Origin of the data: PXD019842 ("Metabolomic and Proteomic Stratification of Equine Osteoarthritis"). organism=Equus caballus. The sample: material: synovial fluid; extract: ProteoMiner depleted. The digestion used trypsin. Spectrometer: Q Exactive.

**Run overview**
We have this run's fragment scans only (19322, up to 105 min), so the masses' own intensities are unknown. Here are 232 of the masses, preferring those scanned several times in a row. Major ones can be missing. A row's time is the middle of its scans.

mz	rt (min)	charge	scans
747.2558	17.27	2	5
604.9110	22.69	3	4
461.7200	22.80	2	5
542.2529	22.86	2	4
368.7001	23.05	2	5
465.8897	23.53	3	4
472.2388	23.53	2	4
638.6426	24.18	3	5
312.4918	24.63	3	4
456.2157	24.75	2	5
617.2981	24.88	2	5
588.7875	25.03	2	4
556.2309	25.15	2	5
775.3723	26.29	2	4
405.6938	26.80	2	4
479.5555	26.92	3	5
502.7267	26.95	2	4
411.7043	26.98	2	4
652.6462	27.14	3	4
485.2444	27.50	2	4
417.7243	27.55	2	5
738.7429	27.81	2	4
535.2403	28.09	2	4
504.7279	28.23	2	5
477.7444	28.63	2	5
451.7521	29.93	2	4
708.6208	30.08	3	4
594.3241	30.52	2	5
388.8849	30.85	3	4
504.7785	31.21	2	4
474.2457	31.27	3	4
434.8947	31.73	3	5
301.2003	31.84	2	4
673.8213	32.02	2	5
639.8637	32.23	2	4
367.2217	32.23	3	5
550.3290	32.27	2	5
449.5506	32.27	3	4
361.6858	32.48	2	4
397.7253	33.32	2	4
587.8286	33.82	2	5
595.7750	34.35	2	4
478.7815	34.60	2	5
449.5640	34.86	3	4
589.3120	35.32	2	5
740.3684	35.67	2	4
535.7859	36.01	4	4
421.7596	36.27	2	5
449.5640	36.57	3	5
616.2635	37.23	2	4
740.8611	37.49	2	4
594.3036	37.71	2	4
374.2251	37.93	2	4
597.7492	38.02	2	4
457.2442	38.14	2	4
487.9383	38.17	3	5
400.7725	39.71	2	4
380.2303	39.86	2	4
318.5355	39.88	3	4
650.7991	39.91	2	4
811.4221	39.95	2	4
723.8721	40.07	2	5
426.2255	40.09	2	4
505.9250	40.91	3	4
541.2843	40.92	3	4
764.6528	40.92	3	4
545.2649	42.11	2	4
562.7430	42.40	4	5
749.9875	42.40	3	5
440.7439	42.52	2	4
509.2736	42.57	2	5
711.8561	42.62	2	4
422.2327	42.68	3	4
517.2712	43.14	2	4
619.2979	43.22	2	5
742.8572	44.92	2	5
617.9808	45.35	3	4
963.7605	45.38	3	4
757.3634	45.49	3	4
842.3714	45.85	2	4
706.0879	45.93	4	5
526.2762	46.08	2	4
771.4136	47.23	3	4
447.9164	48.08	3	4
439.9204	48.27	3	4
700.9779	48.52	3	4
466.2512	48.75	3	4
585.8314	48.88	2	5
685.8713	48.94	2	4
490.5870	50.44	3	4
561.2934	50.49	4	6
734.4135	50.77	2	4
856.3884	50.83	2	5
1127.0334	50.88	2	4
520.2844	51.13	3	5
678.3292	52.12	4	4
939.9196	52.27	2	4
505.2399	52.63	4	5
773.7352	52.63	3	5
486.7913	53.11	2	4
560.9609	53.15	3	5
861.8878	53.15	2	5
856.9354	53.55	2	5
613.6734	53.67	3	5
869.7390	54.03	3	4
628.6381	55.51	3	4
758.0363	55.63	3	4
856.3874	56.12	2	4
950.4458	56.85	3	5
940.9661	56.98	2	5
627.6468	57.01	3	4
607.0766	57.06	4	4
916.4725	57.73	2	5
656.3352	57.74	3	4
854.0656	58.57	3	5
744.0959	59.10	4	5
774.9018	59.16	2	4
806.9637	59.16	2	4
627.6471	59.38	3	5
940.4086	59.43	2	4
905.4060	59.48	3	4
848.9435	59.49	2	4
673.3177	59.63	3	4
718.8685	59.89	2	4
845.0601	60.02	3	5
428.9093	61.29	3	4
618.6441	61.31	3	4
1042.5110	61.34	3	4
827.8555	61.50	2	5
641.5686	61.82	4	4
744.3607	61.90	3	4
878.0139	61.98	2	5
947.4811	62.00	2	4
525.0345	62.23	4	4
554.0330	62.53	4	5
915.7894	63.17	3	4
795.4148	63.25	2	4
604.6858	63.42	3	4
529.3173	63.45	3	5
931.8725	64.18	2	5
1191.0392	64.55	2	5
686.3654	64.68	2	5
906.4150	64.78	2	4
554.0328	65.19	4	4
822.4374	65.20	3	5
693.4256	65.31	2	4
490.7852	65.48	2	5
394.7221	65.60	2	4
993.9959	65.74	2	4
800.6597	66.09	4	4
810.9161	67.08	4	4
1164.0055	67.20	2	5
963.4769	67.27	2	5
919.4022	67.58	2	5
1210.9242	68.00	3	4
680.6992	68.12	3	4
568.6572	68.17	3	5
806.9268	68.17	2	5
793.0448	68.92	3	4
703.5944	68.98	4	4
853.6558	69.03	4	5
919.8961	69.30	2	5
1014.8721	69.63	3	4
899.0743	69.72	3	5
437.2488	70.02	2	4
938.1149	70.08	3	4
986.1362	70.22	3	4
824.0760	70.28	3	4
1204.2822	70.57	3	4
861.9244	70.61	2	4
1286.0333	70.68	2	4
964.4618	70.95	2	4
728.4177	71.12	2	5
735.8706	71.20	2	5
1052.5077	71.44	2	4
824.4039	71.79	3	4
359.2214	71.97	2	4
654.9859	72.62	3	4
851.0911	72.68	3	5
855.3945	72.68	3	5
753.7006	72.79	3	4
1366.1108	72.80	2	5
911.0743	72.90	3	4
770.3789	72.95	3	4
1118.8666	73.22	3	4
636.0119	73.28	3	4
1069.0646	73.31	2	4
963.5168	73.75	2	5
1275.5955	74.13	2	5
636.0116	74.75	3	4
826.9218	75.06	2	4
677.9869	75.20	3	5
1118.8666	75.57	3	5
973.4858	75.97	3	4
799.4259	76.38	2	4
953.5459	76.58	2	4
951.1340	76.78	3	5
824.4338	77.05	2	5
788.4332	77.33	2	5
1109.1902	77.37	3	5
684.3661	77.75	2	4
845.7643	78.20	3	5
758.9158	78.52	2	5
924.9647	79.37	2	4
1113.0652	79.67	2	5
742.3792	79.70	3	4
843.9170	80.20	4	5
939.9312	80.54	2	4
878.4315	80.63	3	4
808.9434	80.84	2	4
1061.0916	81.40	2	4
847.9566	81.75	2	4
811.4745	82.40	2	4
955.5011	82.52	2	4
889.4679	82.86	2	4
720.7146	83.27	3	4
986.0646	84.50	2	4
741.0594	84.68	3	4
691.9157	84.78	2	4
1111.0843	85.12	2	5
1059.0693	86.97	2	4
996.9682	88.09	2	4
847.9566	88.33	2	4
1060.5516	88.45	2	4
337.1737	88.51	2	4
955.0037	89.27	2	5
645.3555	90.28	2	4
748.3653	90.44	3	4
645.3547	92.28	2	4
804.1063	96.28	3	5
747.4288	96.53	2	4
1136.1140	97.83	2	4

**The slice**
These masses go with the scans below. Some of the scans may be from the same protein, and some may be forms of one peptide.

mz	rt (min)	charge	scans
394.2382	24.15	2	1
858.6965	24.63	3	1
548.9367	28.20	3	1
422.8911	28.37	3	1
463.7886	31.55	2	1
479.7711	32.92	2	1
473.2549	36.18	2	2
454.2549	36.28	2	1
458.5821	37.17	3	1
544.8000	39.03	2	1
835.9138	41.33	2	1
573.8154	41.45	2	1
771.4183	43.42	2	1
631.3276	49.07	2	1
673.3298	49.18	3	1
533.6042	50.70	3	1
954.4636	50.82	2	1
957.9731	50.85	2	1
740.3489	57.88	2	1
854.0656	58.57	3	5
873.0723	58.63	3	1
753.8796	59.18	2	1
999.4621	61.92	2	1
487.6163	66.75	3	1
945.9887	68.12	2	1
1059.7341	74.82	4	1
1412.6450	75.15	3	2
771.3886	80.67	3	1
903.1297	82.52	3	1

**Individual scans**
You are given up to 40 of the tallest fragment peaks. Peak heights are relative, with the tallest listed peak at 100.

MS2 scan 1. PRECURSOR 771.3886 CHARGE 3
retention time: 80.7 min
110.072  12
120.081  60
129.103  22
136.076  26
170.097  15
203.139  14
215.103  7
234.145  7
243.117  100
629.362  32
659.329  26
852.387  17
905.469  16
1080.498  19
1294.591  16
Identified fragments: 110.072 [Imm-H], 120.081 [Imm-F], 129.103 [y(1)-H2O], 215.103 [VD internal], 234.145 [y(2)], 629.362 [y(6)], 852.387 [b(7)], 905.469 [y(8)], 1080.498 [b(9)], 1294.591 [b(11)]
Proposed peptides:
1. (pyro)-QLVDHFEIDVDIFEPQGISK | 90%
From: Inter-alpha-trypsin inhibitor heavy chain H1 (ITIH1, A0A9L0S1S1)

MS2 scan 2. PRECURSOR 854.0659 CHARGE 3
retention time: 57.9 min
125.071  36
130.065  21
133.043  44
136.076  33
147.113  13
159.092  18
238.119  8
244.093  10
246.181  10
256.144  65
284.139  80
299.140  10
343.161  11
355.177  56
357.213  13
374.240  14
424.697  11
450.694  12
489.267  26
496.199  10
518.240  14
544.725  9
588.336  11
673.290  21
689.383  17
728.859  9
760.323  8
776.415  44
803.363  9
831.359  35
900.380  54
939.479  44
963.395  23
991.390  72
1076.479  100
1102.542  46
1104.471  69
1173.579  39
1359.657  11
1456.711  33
Identified fragments: 133.043 [Imm-C(cam)], 136.076 [Imm-Y], 147.113 [y(1)], 159.092 [Imm-W], 244.093 [DQ internal], 246.181 [y(2)], 256.144 [PW-CO internal], 284.139 [PW internal], 343.161 [VDQ internal], 355.177 [PWA internal], 357.213 [y(3)-NH3], 374.240 [y(3)], 489.267 [y(4)], 496.199 [b(10)++], 518.240 [PWAY internal], 588.336 [y(5)], 673.290 [b(7)], 689.383 [y(6)], 728.859 [y(12)++], 760.323 [b(8)], 776.415 [y(7)], 803.363 [a(9)], 831.359 [b(9)], 939.479 [y(8)], 963.395 [a(10)], 991.390 [b(10)], 1076.479 [a(11)], 1102.542 [y(9)], 1104.471 [b(11)], 1173.579 [y(10)], 1359.657 [y(11)], 1456.711 [y(12)]
Proposed peptides:
1. SGAGREDSAC(cam)IPWAYYSTVDQVK | 99%
From: Ceruloplasmin (CP, F6PQ46)

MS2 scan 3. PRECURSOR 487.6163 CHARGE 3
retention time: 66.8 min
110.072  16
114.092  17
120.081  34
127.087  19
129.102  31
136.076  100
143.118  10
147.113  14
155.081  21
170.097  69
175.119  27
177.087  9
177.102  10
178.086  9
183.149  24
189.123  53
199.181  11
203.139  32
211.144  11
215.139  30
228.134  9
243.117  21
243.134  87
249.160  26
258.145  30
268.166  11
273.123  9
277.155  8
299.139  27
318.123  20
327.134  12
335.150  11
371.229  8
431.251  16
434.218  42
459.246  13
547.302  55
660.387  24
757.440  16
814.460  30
Identified fragments: 136.076 [Imm-Y], 175.119 [y(1)], 249.160 [a(2)], 258.145 [SGL internal], 268.166 [IGP internal], 277.155 [b(2)], 318.123 [y(2)-NH3], 335.150 [y(2)], 371.229 [SGLI internal], 434.218 [y(3)], 547.302 [y(4)], 660.387 [y(5)], 757.440 [y(6)], 814.460 [y(7)]
Proposed peptides:
1. LYSGLIGPLIVC(cam)R | 99%
From: Ceruloplasmin (CP, F6PQ46)

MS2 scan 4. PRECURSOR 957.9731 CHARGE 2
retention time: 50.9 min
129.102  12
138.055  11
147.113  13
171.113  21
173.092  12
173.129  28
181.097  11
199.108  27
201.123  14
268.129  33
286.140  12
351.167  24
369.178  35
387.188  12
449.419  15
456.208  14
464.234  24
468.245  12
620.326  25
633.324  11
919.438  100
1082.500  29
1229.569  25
Identified fragments: 129.102 [y(1)-H2O], 147.113 [y(1)], 171.113 [PT-CO internal], 173.129 [a(2)], 181.097 [PT-H2O internal], 199.108 [PT internal], 201.123 [b(2)], 268.129 [PTS-H2O internal], 286.140 [PTS internal], 387.188 [PTST internal], 456.208 [PSDGV internal], 464.234 [y(4)], 468.245 [b(5)-H2O], 620.326 [y(6)], 633.324 [PTSTVF internal], 919.438 [y(9)], 1082.500 [y(10)], 1229.569 [y(11)]
Proposed peptides:
1. SIPTSTVFYPSDGVSTEK | 90%
From: Transketolase (TKT, A0A9L0SW60)

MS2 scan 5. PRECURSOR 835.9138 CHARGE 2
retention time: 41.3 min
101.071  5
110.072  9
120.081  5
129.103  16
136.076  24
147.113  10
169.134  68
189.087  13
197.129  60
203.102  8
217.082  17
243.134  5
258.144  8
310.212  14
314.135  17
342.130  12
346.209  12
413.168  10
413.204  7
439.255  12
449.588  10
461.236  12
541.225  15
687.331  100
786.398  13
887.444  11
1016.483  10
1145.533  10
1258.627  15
Identified fragments: 101.071 [Imm-Q], 129.103 [y(1)-H2O], 147.113 [y(1)], 169.134 [PV-CO internal], 189.087 [a(2)], 197.129 [PV internal], 217.082 [b(2)], 243.134 [LE internal], 258.144 [y(2)-NH3], 310.212 [PVL internal], 314.135 [b(3)], 342.130 [PED internal], 346.209 [y(3)], 413.168 [PEDA internal], 413.204 [b(4)], 439.255 [EPVL internal], 461.236 [y(4)], 541.225 [PEDAQ internal], 687.331 [y(6)], 786.398 [y(7)], 887.444 [y(8)], 1016.483 [y(9)], 1145.533 [y(10)], 1258.627 [y(11)]
Proposed peptides:
1. SEPVLEETVPEDAQK | 99%
From: Ras GTPase-activating protein-binding protein 1 (G3BP1, A0A9L0RQY4)

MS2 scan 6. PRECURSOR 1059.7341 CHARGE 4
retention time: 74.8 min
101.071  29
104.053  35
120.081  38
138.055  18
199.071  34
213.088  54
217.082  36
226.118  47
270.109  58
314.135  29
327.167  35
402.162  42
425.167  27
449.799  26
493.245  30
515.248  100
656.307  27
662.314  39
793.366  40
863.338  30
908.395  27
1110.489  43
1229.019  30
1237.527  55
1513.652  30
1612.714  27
Identified fragments: 101.071 [Imm-Q], 104.053 [Imm-M], 120.081 [Imm-F], 199.071 [b(2)-H2O], 213.088 [PD internal], 217.082 [b(2)], 226.118 [PQ internal], 270.109 [b(3)-H2O], 314.135 [PDT internal], 327.167 [PQT internal], 402.162 [b(4)], 493.245 [y(5)], 515.248 [b(5)], 656.307 [y(6)], 662.314 [b(6)], 793.366 [y(7)], 908.395 [y(8)], 1110.489 [y(10)], 1229.019 [y(22)-NH3++], 1237.527 [y(22)++]
Proposed peptides:
1. DTANLFPQTTLTLSMQPDTEGTFDVEC(cam)LTTDHYTGGMK | 90%
From: Ceruloplasmin (CP, F6PQ46)

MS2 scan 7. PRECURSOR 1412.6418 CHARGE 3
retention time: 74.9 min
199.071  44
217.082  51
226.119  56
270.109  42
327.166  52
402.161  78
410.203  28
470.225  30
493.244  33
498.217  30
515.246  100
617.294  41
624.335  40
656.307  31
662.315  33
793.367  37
Same neutral mass as scan 6, at another charge and at about the same time. The peaks in common include that scan's b(2), b(4), b(5), b(6), y(5), y(6) and y(7).
Identified fragments: 199.071 [b(2)-H2O], 217.082 [b(2)], 226.119 [PQ internal], 270.109 [b(3)-H2O], 327.166 [PQT internal], 402.161 [b(4)], 493.244 [y(5)], 498.217 [b(5)-NH3], 515.246 [b(5)], 656.307 [y(6)], 662.315 [b(6)], 793.367 [y(7)]
Proposed peptides:
1. DTANLFPQTTLTLSMQPDTEGTFDVEC(cam)LTTDHYTGGMK | 60%
From: Ceruloplasmin (CP, F6PQ46), if the peptide is right

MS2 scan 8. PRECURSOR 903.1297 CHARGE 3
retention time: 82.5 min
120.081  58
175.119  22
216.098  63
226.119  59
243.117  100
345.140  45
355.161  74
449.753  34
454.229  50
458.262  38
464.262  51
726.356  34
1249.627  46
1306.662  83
Identified fragments: 120.081 [Imm-F], 175.119 [y(1)], 216.098 [b(2)], 226.119 [PQ internal], 345.140 [b(3)], 355.161 [PQE internal], 454.229 [PQEV internal], 464.262 [y(4)], 726.356 [y(6)], 1249.627 [y(11)], 1306.662 [y(12)]
Proposed peptides:
1. SQEFVIPQEVMLGPGQQLFDFAAR | 90%
From: Hexokinase-3 (HK3, F6Z3G9)

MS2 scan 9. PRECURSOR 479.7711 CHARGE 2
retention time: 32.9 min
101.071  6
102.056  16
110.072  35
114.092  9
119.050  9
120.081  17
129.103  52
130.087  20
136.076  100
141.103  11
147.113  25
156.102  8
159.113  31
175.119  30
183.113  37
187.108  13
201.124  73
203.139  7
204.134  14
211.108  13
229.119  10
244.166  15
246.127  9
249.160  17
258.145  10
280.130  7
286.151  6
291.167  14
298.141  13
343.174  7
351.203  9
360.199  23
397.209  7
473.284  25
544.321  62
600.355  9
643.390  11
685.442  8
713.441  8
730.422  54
Identified fragments: 101.071 [Imm-Q], 102.056 [a(1)], 159.113 [VS-CO internal], 175.119 [y(1)], 187.108 [VS internal], 201.124 [a(2)], 211.108 [b(2)-H2O], 229.119 [b(2)], 258.145 [SVA internal], 286.151 [y(2)-NH3], 298.141 [b(3)-H2O], 343.174 [y(3)-NH3], 360.199 [y(3)], 397.209 [b(4)-H2O], 473.284 [y(4)], 544.321 [y(5)], 643.390 [y(6)], 730.422 [y(7)]
Proposed peptides:
1. EVSVALGQR | 99%
From: Immmunoglobulin lambda light chain variable region (IGL, A0A0A1E4U0)

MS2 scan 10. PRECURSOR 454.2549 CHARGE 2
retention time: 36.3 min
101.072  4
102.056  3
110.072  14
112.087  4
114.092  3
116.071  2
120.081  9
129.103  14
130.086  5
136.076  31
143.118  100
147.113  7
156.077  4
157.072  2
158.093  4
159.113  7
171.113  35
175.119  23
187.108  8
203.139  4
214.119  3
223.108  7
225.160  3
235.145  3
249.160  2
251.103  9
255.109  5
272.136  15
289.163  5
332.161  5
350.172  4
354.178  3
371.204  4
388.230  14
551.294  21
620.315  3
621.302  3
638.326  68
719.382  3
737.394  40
Identified fragments: 112.087 [Imm-R-NH3], 136.076 [Imm-Y], 143.118 [a(2)], 158.093 [y(1)-NH3], 159.113 [VS-CO internal], 171.113 [b(2)], 175.119 [y(1)], 187.108 [VS internal], 214.119 [VN internal], 223.108 [SY-CO internal], 251.103 [SY internal], 272.136 [y(2)-NH3], 289.163 [y(2)], 332.161 [VSY-H2O internal], 350.172 [VSY internal], 371.204 [y(3)-NH3], 388.230 [y(3)], 551.294 [y(4)], 620.315 [y(5)-H2O], 621.302 [y(5)-NH3], 638.326 [y(5)], 719.382 [y(6)-H2O], 737.394 [y(6)]
Proposed peptides:
1. GIVSYVNR | 99%
From: Cathepsin G (CTSG, A0A5F5PKL6)

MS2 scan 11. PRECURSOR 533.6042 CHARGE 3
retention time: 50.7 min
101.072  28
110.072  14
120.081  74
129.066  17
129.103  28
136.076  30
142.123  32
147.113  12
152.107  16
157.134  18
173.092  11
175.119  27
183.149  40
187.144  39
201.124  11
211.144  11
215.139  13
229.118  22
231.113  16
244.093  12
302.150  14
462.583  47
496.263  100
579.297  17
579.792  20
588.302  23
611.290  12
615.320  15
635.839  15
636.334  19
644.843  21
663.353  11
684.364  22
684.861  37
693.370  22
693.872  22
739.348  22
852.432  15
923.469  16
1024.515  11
Identified fragments: 101.072 [a(2)], 110.072 [Imm-H], 120.081 [Imm-F], 129.066 [b(2)], 175.119 [y(1)], 496.263 [y(4)], 611.290 [y(5)], 739.348 [y(6)], 852.432 [y(7)], 923.469 [y(8)], 1024.515 [y(9)]
Proposed peptides:
1. GALDAFTAIQDPHSR | 99%
From: Neutrophil cytosol factor 2 (NCF2, F6T8Y6)

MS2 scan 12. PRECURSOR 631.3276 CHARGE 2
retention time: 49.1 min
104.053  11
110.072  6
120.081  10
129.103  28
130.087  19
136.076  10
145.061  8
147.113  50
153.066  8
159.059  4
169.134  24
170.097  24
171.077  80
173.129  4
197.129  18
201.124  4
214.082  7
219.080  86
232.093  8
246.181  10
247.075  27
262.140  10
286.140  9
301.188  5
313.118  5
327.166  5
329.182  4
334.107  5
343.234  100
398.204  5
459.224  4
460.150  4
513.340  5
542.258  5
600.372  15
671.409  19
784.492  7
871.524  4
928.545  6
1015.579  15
Identified fragments: 104.053 [Imm-M], 129.103 [y(1)-H2O], 130.087 [y(1)-NH3], 145.061 [SG internal], 147.113 [y(1)], 169.134 [PV-CO internal], 173.129 [SL-CO internal], 197.129 [PV internal], 201.124 [SL internal], 214.082 [SGS-H2O internal], 219.080 [a(2)], 232.093 [SGS internal], 246.181 [y(2)], 247.075 [b(2)], 329.182 [GSLA internal], 334.107 [b(3)], 343.234 [y(3)], 460.150 [b(5)-H2O], 513.340 [y(5)], 600.372 [y(6)], 671.409 [y(7)], 784.492 [y(8)], 871.524 [y(9)], 928.545 [y(10)], 1015.579 [y(11)]
Proposed peptides:
1. DMSGSLASGIPVK | 99%
From: C4a anaphylatoxin (LOC100059239, A0A9L0R7H5)

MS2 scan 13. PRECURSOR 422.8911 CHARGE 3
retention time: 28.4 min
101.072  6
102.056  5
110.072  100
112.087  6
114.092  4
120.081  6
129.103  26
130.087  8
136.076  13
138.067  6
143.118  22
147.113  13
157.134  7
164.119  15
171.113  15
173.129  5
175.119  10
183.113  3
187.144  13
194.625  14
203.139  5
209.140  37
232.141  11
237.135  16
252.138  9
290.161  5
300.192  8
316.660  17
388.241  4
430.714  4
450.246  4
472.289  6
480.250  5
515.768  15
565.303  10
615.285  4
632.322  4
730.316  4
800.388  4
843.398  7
Identified fragments: 102.056 [Imm-E], 110.072 [Imm-H], 112.087 [Imm-R-NH3], 143.118 [VA-CO internal], 171.113 [VA internal], 175.119 [y(1)], 194.625 [y(3)++], 209.140 [a(2)], 232.141 [y(2)], 237.135 [b(2)], 252.138 [y(4)++], 290.161 [b(3)-H2O], 316.660 [y(5)++], 388.241 [y(3)], 430.714 [y(7)++], 480.250 [y(8)++], 515.768 [y(9)++], 565.303 [y(10)++], 615.285 [y(5)-NH3], 730.316 [y(6)-NH3], 843.398 [y(7)-NH3]
Proposed peptides:
1. HVAVLDEDRGR | 99%
From: Hexokinase-3 (HK3, F6Z3G9)

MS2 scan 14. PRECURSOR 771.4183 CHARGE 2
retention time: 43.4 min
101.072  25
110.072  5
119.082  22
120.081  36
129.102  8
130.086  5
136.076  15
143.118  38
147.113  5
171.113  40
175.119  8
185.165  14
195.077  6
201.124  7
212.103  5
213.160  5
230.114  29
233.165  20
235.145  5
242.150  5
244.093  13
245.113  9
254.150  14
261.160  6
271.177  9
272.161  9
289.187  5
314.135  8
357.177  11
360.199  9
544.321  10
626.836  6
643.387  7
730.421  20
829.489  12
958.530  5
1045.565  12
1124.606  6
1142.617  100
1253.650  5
Compared with scan 9, the neutral mass is about 583.29 Da heavier. The peaks in common include that scan's y(1), y(3), y(5), y(6) and y(7).
Identified fragments: 101.072 [Imm-Q], 143.118 [a(2)], 171.113 [b(2)], 175.119 [y(1)], 201.124 [VT internal], 212.103 [TQ-H2O internal], 230.114 [TQ internal], 242.150 [ALG internal], 254.150 [b(3)-H2O], 272.161 [b(3)], 314.135 [PSE internal], 360.199 [y(3)], 544.321 [y(5)], 626.836 [y(12)-H2O++], 643.387 [y(6)], 730.421 [y(7)], 829.489 [y(8)], 958.530 [y(9)], 1045.565 [y(10)], 1124.606 [y(11)-H2O], 1142.617 [y(11)], 1253.650 [y(12)-NH3]
Proposed peptides:
1. AVTQPSEVSVALGQR | 99%
From: Immmunoglobulin lambda light chain variable region (IGL, A0A0A1E4U0)

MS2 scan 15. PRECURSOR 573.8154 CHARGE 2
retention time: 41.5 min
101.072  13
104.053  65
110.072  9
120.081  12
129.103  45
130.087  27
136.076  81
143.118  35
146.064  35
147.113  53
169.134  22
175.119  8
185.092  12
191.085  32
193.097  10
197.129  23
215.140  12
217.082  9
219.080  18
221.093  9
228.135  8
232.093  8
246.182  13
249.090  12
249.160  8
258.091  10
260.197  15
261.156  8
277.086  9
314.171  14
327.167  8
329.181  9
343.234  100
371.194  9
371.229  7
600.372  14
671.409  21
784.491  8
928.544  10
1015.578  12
Against scan 12, the neutral mass is about 115.02 Da lighter. The peaks in common include that scan's y(1), y(2), y(3), y(6), y(7), y(8), y(10) and y(11). Shifted by that mass: that scan's b(3) to 219.080 (b(2) here).
Identified fragments: 104.053 [Imm-M], 129.103 [y(1)-H2O], 130.087 [y(1)-NH3], 147.113 [y(1)], 169.134 [PV-CO internal], 191.085 [a(2)], 197.129 [PV internal], 219.080 [b(2)], 232.093 [SGS internal], 246.182 [y(2)], 258.091 [b(3)-H2O], 329.181 [GSLA internal], 343.234 [y(3)], 600.372 [y(6)], 671.409 [y(7)], 784.491 [y(8)], 928.544 [y(10)], 1015.578 [y(11)]
Proposed peptides:
1. MSGSLASGIPVK | 99%
From: C4a anaphylatoxin (LOC100059239, A0A9L0R7H5)

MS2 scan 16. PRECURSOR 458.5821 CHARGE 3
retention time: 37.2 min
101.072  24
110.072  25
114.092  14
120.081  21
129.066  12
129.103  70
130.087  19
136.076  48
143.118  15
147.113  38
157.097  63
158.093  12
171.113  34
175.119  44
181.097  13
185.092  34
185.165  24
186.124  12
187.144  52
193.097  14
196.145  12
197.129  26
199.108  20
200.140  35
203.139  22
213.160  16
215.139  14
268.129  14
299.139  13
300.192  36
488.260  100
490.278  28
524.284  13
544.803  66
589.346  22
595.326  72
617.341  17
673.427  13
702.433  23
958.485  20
Identified fragments: 101.072 [GA-CO internal], 120.081 [Imm-F], 129.066 [GA internal], 143.118 [LG-CO internal], 157.097 [a(2)], 158.093 [y(1)-NH3], 171.113 [LG internal], 175.119 [y(1)], 181.097 [PT-H2O internal], 185.092 [b(2)], 187.144 [TL-CO internal], 197.129 [TL-H2O internal], 199.108 [PT internal], 215.139 [TL internal], 268.129 [b(3)-H2O], 488.260 [y(9)++], 490.278 [y(4)], 544.803 [y(10)++], 595.326 [y(11)++], 958.485 [y(9)-NH3]
Proposed peptides:
1. SPTLGASNRPFAR | 90%
From: Myeloperoxidase (MPO, F7BZ88)

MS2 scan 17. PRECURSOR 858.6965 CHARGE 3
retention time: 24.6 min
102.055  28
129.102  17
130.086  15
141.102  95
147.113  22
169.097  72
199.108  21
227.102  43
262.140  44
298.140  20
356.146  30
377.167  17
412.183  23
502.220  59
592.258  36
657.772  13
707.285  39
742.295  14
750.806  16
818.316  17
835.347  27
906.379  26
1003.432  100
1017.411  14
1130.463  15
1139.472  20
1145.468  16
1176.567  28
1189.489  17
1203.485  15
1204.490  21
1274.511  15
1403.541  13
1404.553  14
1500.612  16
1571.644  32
Identified fragments: 102.055 [Imm-E], 129.102 [y(1)-H2O], 130.086 [y(1)-NH3], 141.102 [a(2)], 147.113 [y(1)], 169.097 [b(2)], 199.108 [PE-CO internal], 227.102 [PE internal], 262.140 [y(2)], 298.140 [b(3)], 356.146 [PEE internal], 377.167 [y(3)], 412.183 [PAQD internal], 502.220 [y(9)++], 592.258 [y(5)], 657.772 [b(12)++], 707.285 [y(6)], 818.316 [y(7)-NH3], 835.347 [y(7)], 906.379 [y(8)], 1003.432 [y(9)], 1130.463 [y(21)-NH3++], 1189.489 [y(11)], 1203.485 [y(22)++], 1571.644 [b(15)]
Proposed peptides:
1. APEETEERAGDEAGEPAQDSQDDK | 99%
From: RCSD domain containing 1 (RCSD1, A0A9L0S1M4)

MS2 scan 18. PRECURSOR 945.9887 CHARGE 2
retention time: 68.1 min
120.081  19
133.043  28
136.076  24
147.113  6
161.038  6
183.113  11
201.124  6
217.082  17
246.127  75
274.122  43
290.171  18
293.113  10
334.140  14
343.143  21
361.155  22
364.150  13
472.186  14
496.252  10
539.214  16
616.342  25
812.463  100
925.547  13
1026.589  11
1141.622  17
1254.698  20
Identified fragments: 120.081 [Imm-F], 133.043 [a(1)], 147.113 [y(1)], 183.113 [LS-H2O internal], 201.124 [LS internal], 217.082 [SE internal], 246.127 [a(2)], 274.122 [b(2)], 343.143 [b(3)-H2O], 361.155 [b(3)], 364.150 [SEF internal], 472.186 [b(4)-H2O], 496.252 [PVGNQ internal], 616.342 [y(6)], 812.463 [y(8)], 925.547 [y(9)], 1026.589 [y(10)], 1141.622 [y(11)], 1254.698 [y(12)]
Proposed peptides:
1. C(cam)LSEFLDTLPVGNQGLK | 99%
From: Hexokinase-3 (HK3, F6Z3G9)

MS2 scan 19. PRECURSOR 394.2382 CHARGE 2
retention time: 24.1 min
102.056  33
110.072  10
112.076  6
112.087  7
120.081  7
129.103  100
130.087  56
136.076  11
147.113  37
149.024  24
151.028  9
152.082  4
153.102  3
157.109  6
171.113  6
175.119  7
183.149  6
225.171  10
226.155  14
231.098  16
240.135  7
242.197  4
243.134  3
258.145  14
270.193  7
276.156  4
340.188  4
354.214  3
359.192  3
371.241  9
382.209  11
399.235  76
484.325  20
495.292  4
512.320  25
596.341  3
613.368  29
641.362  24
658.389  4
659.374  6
Identified fragments: 102.056 [Imm-E], 129.103 [y(1)-H2O], 130.087 [y(1)-NH3], 147.113 [y(1)], 226.155 [b(2)], 258.145 [y(2)-H2O], 276.156 [y(2)], 359.192 [TKE internal], 484.325 [a(5)], 495.292 [b(5)-NH3], 512.320 [b(5)], 613.368 [a(6)], 641.362 [b(6)], 659.374 [y(6)]
Proposed peptides:
1. KPGTKEK | 60%
2. KAGLAAEK | 10%
The fragments do not clearly separate these candidates.
From: 60S ribosomal protein L6 (A0A9L0TLM5), if the peptide is right

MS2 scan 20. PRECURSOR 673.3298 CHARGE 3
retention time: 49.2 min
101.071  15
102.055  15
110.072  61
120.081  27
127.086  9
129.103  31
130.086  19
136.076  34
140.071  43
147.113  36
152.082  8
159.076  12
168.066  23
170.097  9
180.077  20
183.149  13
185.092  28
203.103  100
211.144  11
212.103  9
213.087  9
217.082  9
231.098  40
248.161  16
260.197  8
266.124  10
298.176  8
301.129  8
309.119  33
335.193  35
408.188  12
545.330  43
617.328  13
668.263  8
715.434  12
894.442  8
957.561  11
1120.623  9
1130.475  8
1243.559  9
Identified fragments: 101.071 [Imm-Q], 102.055 [Imm-E], 110.072 [Imm-H], 129.103 [y(1)-H2O], 130.086 [y(1)-NH3], 136.076 [Imm-Y], 147.113 [y(1)], 183.149 [LP-CO internal], 203.103 [a(2)], 211.144 [LP internal], 213.087 [b(2)-H2O], 217.082 [DT internal], 231.098 [b(2)], 248.161 [y(2)], 266.124 [QH internal], 298.176 [PIS internal], 301.129 [HY internal], 335.193 [y(3)], 545.330 [y(5)], 715.434 [y(7)], 894.442 [y(16)++], 957.561 [y(9)], 1120.623 [y(10)]
Proposed peptides:
1. TEDTADQHYLEGLPISTK | 90%
From: Interferon induced protein with tetratricopeptide repeats 3 (IFIT3, F6RN56)

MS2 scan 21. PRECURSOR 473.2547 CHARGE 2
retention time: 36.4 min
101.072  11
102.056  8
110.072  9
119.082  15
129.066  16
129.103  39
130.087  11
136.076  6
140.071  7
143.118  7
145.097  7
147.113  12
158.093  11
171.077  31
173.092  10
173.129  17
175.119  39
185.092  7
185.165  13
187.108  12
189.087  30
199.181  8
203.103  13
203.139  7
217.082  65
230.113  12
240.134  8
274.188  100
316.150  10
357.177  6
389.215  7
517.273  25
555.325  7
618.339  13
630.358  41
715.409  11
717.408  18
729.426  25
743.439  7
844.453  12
Identified fragments: 101.072 [Imm-Q], 158.093 [y(1)-NH3], 175.119 [y(1)], 189.087 [a(2)], 217.082 [b(2)], 274.188 [y(2)], 316.150 [b(3)], 357.177 [LQD internal], 389.215 [y(3)], 517.273 [y(4)], 630.358 [y(5)], 729.426 [y(6)], 844.453 [y(7)]
Proposed peptides:
1. TDVLQDVR | 99%
From: Cathepsin G (CTSG, A0A5F5PKL6)

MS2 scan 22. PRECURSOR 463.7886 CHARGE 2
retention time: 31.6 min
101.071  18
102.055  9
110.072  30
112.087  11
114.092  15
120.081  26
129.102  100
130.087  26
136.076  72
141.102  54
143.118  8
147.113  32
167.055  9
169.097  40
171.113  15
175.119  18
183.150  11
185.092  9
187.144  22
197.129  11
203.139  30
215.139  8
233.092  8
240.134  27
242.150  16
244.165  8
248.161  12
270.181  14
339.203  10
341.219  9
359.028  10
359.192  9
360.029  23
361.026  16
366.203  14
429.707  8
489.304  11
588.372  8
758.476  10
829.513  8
Identified fragments: 101.071 [Imm-Q], 129.102 [y(1)-H2O], 130.087 [y(1)-NH3], 141.102 [a(2)], 147.113 [y(1)], 169.097 [b(2)], 240.134 [b(3)], 242.150 [AAV internal], 248.161 [y(2)], 270.181 [AVV internal], 339.203 [b(4)], 341.219 [VLQ internal], 359.192 [y(3)-NH3], 489.304 [y(4)], 588.372 [y(5)], 758.476 [y(7)], 829.513 [y(8)]
Proposed peptides:
1. PAAVVLQTK | 99%
From: Neutral alpha-glucosidase AB (GANAB, F7C4H8)

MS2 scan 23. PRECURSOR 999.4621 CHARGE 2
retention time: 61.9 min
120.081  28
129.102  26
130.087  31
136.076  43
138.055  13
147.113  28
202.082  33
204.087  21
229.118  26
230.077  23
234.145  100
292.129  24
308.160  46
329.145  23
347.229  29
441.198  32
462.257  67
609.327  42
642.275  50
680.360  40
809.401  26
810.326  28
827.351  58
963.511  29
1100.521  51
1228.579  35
Identified fragments: 120.081 [Imm-F], 129.102 [y(1)-H2O], 130.087 [y(1)-NH3], 136.076 [Imm-Y], 147.113 [y(1)], 202.082 [NS internal], 229.118 [ID internal], 230.077 [DN internal], 234.145 [y(2)], 292.129 [YQ internal], 308.160 [b(3)-H2O], 329.145 [QEA internal], 347.229 [y(3)], 441.198 [b(4)], 462.257 [y(4)], 609.327 [y(5)], 642.275 [b(6)], 680.360 [y(6)], 809.401 [y(7)], 810.326 [b(8)-NH3], 827.351 [b(8)], 1100.521 [y(9)], 1228.579 [y(11)]
Proposed peptides:
1. (pyro)-QTIDNSQGAYQEAFDISK | 99%
From: 14-3-3 protein theta (YWHAQ, A0A9L0TKC7)

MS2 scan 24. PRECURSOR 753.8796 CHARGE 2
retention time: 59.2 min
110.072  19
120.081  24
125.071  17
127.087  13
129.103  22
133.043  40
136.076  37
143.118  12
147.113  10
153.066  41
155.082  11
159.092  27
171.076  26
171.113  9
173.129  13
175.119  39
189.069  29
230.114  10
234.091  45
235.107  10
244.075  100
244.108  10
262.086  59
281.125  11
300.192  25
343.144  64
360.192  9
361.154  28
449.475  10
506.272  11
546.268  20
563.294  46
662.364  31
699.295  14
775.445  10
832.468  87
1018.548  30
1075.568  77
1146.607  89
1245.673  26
Identified fragments: 127.087 [GP-CO internal], 133.043 [a(1)], 136.076 [Imm-Y], 143.118 [VA-CO internal], 155.082 [GP internal], 159.092 [Imm-W], 171.113 [VA internal], 175.119 [y(1)], 234.091 [a(2)], 235.107 [YA internal], 244.075 [b(2)-H2O], 244.108 [GW internal], 262.086 [b(2)], 343.144 [b(3)-H2O], 361.154 [b(3)], 506.272 [y(4)], 546.268 [y(5)-NH3], 563.294 [y(5)], 662.364 [y(6)], 775.445 [y(7)], 832.468 [y(8)], 1018.548 [y(9)], 1075.568 [y(10)], 1146.607 [y(11)], 1245.673 [y(12)]
Proposed peptides:
1. C(cam)TVAGWGLVGPYAR | 99%
From: Cathepsin G (CTSG, A0A5F5PKL6)

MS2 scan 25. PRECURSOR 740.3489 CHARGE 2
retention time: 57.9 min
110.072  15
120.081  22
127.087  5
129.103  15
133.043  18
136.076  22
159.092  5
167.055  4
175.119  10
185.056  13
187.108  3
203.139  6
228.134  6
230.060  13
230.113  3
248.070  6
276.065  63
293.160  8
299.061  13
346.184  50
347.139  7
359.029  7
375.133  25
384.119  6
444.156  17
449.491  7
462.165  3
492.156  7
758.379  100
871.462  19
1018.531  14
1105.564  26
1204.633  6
Identified fragments: 120.081 [Imm-F], 133.043 [a(1)], 175.119 [y(1)], 187.108 [VS internal], 248.070 [a(2)], 276.065 [b(2)], 346.184 [y(4)], 347.139 [a(3)], 375.133 [b(3)], 444.156 [b(4)-H2O], 462.165 [b(4)], 758.379 [y(8)], 871.462 [y(9)], 1018.531 [y(10)], 1105.564 [y(11)], 1204.633 [y(12)]
Proposed peptides:
1. C(cam)DVSFIPSLDGGGR | 99%
From: Hexokinase-3 (HK3, F6Z3G9)

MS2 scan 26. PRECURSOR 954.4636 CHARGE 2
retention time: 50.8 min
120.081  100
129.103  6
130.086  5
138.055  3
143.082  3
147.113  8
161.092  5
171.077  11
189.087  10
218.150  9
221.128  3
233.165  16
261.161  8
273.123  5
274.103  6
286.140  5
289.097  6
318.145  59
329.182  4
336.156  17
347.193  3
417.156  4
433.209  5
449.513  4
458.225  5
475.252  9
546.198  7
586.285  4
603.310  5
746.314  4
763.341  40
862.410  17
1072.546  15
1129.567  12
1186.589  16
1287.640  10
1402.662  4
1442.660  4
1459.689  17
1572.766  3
Identified fragments: 120.081 [Imm-F], 129.103 [y(1)-H2O], 130.086 [y(1)-NH3], 147.113 [y(1)], 161.092 [a(2)], 171.077 [b(2)-H2O], 189.087 [b(2)], 218.150 [y(2)], 233.165 [FL-CO internal], 261.161 [FL internal], 274.103 [GDT internal], 286.140 [LGD internal], 289.097 [C(cam)Q internal], 318.145 [b(3)-H2O], 329.182 [y(3)-H2O], 336.156 [b(3)], 347.193 [y(3)], 417.156 [C(cam)QQ internal], 433.209 [FLGD internal], 458.225 [y(4)-NH3], 475.252 [y(4)], 546.198 [C(cam)QQE internal], 586.285 [y(5)-NH3], 603.310 [y(5)], 746.314 [y(6)-NH3], 763.341 [y(6)], 862.410 [y(7)], 1072.546 [y(9)], 1129.567 [y(10)], 1186.589 [y(11)], 1287.640 [y(12)], 1402.662 [y(13)], 1442.660 [y(14)-NH3], 1459.689 [y(14)], 1572.766 [y(15)]
Proposed peptides:
1. STFLGDTGGPLVC(cam)QQEAK | 99%
From: Cathepsin G (CTSG, A0A5F5PKL6)

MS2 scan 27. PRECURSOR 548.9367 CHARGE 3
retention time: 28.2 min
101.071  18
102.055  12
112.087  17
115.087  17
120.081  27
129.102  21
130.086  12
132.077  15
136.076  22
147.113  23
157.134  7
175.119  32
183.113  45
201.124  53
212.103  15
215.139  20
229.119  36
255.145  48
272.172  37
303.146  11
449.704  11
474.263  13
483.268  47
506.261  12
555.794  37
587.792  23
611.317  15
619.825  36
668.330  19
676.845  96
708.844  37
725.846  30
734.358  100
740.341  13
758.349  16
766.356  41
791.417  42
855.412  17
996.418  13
Identified fragments: 101.071 [Imm-Q], 112.087 [Imm-R-NH3], 136.076 [Imm-Y], 175.119 [y(1)], 201.124 [a(2)], 229.119 [b(2)], 255.145 [y(2)-NH3], 272.172 [y(2)], 474.263 [y(8)-CH4SO++], 483.268 [y(4)], 506.261 [y(8)++], 555.794 [y(9)-CH4SO++], 587.792 [y(9)++], 676.845 [y(11)-CH4SO++], 708.844 [y(11)++], 734.358 [y(12)-CH4SO++], 766.356 [y(12)++], 791.417 [y(7)-CH4SO], 855.412 [y(7)]
Proposed peptides:
1. LDNQYRPM(ox)QPNPR | 99%
From: Myeloperoxidase (MPO, F7BZ88)

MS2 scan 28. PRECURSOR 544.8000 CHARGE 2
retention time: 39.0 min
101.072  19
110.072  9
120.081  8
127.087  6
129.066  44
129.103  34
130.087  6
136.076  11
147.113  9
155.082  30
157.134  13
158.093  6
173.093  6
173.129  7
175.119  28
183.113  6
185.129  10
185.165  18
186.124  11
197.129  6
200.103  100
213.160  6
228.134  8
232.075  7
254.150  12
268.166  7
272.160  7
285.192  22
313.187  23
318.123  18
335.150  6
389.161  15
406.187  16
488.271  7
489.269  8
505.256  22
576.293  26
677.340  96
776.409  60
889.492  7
Identified fragments: 101.072 [a(2)], 129.066 [b(2)], 155.082 [TA-H2O internal], 157.134 [AL-CO internal], 158.093 [y(1)-NH3], 173.093 [TA internal], 175.119 [y(1)], 185.129 [AL internal], 185.165 [LV-CO internal], 200.103 [b(3)], 213.160 [LV internal], 232.075 [AC(cam) internal], 254.150 [VTA-H2O internal], 272.160 [VTA internal], 285.192 [a(4)], 313.187 [b(4)], 318.123 [y(2)-NH3], 335.150 [y(2)], 389.161 [y(3)-NH3], 406.187 [y(3)], 505.256 [y(4)], 576.293 [y(5)], 677.340 [y(6)], 776.409 [y(7)], 889.492 [y(8)]
Proposed peptides:
1. GAALVTAVAC(cam)R | 99%
From: Hexokinase-3 (HK3, F6Z3G9)

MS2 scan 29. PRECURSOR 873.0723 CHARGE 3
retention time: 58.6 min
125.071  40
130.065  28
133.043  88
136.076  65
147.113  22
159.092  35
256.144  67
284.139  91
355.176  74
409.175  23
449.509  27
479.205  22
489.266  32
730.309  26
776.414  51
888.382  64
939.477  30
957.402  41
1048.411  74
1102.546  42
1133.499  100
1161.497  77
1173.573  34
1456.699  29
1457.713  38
Compared with scan 2, this peptide measures about 57.02 Da heavier. The peaks in common include that scan's y(1), y(4), y(7), y(8), y(9), y(10) and y(12). Moved by the same mass: that scan's b(7) to 730.309, b(9) to 888.382, b(10) to 1048.411, b(11) to 1161.497.
Identified fragments: 133.043 [Imm-C(cam)], 136.076 [Imm-Y], 147.113 [y(1)], 159.092 [Imm-W], 256.144 [PW-CO internal], 284.139 [PW internal], 355.176 [PWA internal], 409.175 [b(8)++], 489.266 [y(4)], 730.309 [b(7)], 776.414 [y(7)], 888.382 [b(9)], 939.477 [y(8)], 1048.411 [b(10)], 1102.546 [y(9)], 1133.499 [a(11)], 1161.497 [b(11)], 1173.573 [y(10)], 1456.699 [y(12)], 1457.713 [y(12) isotope]
Proposed peptides:
1. (cam)-SGAGREDSAC(cam)IPWAYYSTVDQVK | 50%
2. SGAGRE(cam)DSAC(cam)IPWAYYSTVDQVK | 10%
3. SGAGRED(cam)SAC(cam)IPWAYYSTVDQVK | 5%
Same sequence; the site is what is uncertain.
From: Ceruloplasmin (CP, F6PQ46), if the peptide is right

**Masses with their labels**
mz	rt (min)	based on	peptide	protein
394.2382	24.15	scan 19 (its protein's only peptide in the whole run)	KPGTKEK (uncertain)	60S ribosomal protein L6 (A0A9L0TLM5), if the peptide is right (rests on one peptide)
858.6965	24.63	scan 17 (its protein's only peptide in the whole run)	APEETEERAGDEAGEPAQDSQDDK	RCSD1 (rests on one peptide)
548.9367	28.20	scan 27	LDNQYRPM(ox)QPNPR	MPO
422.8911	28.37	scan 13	HVAVLDEDRGR	HK3
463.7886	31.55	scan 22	PAAVVLQTK	GANAB
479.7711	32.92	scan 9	EVSVALGQR	IGL
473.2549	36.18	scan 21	TDVLQDVR	CTSG
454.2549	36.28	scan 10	GIVSYVNR	CTSG
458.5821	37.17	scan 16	SPTLGASNRPFAR	MPO
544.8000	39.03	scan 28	GAALVTAVAC(cam)R	HK3
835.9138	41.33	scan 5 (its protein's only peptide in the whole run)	SEPVLEETVPEDAQK	G3BP1 (rests on one peptide)
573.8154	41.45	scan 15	MSGSLASGIPVK	C4a anaphylatoxin (A0A9L0R7H5)
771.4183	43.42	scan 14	AVTQPSEVSVALGQR	IGL
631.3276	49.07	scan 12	DMSGSLASGIPVK	C4a anaphylatoxin (A0A9L0R7H5)
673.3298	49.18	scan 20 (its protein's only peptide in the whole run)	TEDTADQHYLEGLPISTK	IFIT3 (rests on one peptide)
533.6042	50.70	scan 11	GALDAFTAIQDPHSR	NCF2
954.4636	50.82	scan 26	STFLGDTGGPLVC(cam)QQEAK	CTSG
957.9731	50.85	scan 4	SIPTSTVFYPSDGVSTEK	TKT
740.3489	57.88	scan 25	C(cam)DVSFIPSLDGGGR	HK3
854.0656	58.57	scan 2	SGAGREDSAC(cam)IPWAYYSTVDQVK	Ceruloplasmin (F6PQ46)
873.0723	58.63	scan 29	(cam)-SGAGREDSAC(cam)IPWAYYSTVDQVK (uncertain)	Ceruloplasmin (F6PQ46), if the peptide is right
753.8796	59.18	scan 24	C(cam)TVAGWGLVGPYAR	CTSG
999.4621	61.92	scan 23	(pyro)-QTIDNSQGAYQEAFDISK	YWHAQ
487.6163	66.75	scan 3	LYSGLIGPLIVC(cam)R	Ceruloplasmin (F6PQ46)
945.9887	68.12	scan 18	C(cam)LSEFLDTLPVGNQGLK	HK3
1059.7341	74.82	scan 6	DTANLFPQTTLTLSMQPDTEGTFDVEC(cam)LTTDHYTGGMK	Ceruloplasmin (F6PQ46)
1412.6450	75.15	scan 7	DTANLFPQTTLTLSMQPDTEGTFDVEC(cam)LTTDHYTGGMK (uncertain)	Ceruloplasmin (F6PQ46), if the peptide is right
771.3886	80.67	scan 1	(pyro)-QLVDHFEIDVDIFEPQGISK	ITIH1
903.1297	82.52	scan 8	SQEFVIPQEVMLGPGQQLFDFAAR	HK3

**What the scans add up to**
- Scans 2, 3 and 6: 3 peptides of Ceruloplasmin (CP, F6PQ46). These scans cover residues 672-709, 863-885 and 887-899 of its 1066 residues. Scans 7 and 29 may belong here too.
- Scans 8, 13, 18, 25 and 28: 5 peptides of Hexokinase-3 (HK3, F6Z3G9). These scans cover residues 122-162, 257-267, 451-464 and 907-917 of its 924 residues.
- Scans 9 and 14: 2 peptides of Immmunoglobulin lambda light chain variable region (IGL, A0A0A1E4U0). These scans cover residues 22-36 of its 223 residues.
- Scans 10, 21, 24 and 26: 4 peptides of Cathepsin G (CTSG, A0A5F5PKL6). These scans cover residues 142-163 and 195-220 of its 256 residues.
- Scans 12 and 15: 2 peptides of C4a anaphylatoxin (LOC100059239, A0A9L0R7H5). These scans cover residues 392-404 of its 1744 residues.
- Scans 16 and 27: 2 peptides of Myeloperoxidase (MPO, F7BZ88). These scans cover residues 159-171 and 486-498 of its 724 residues.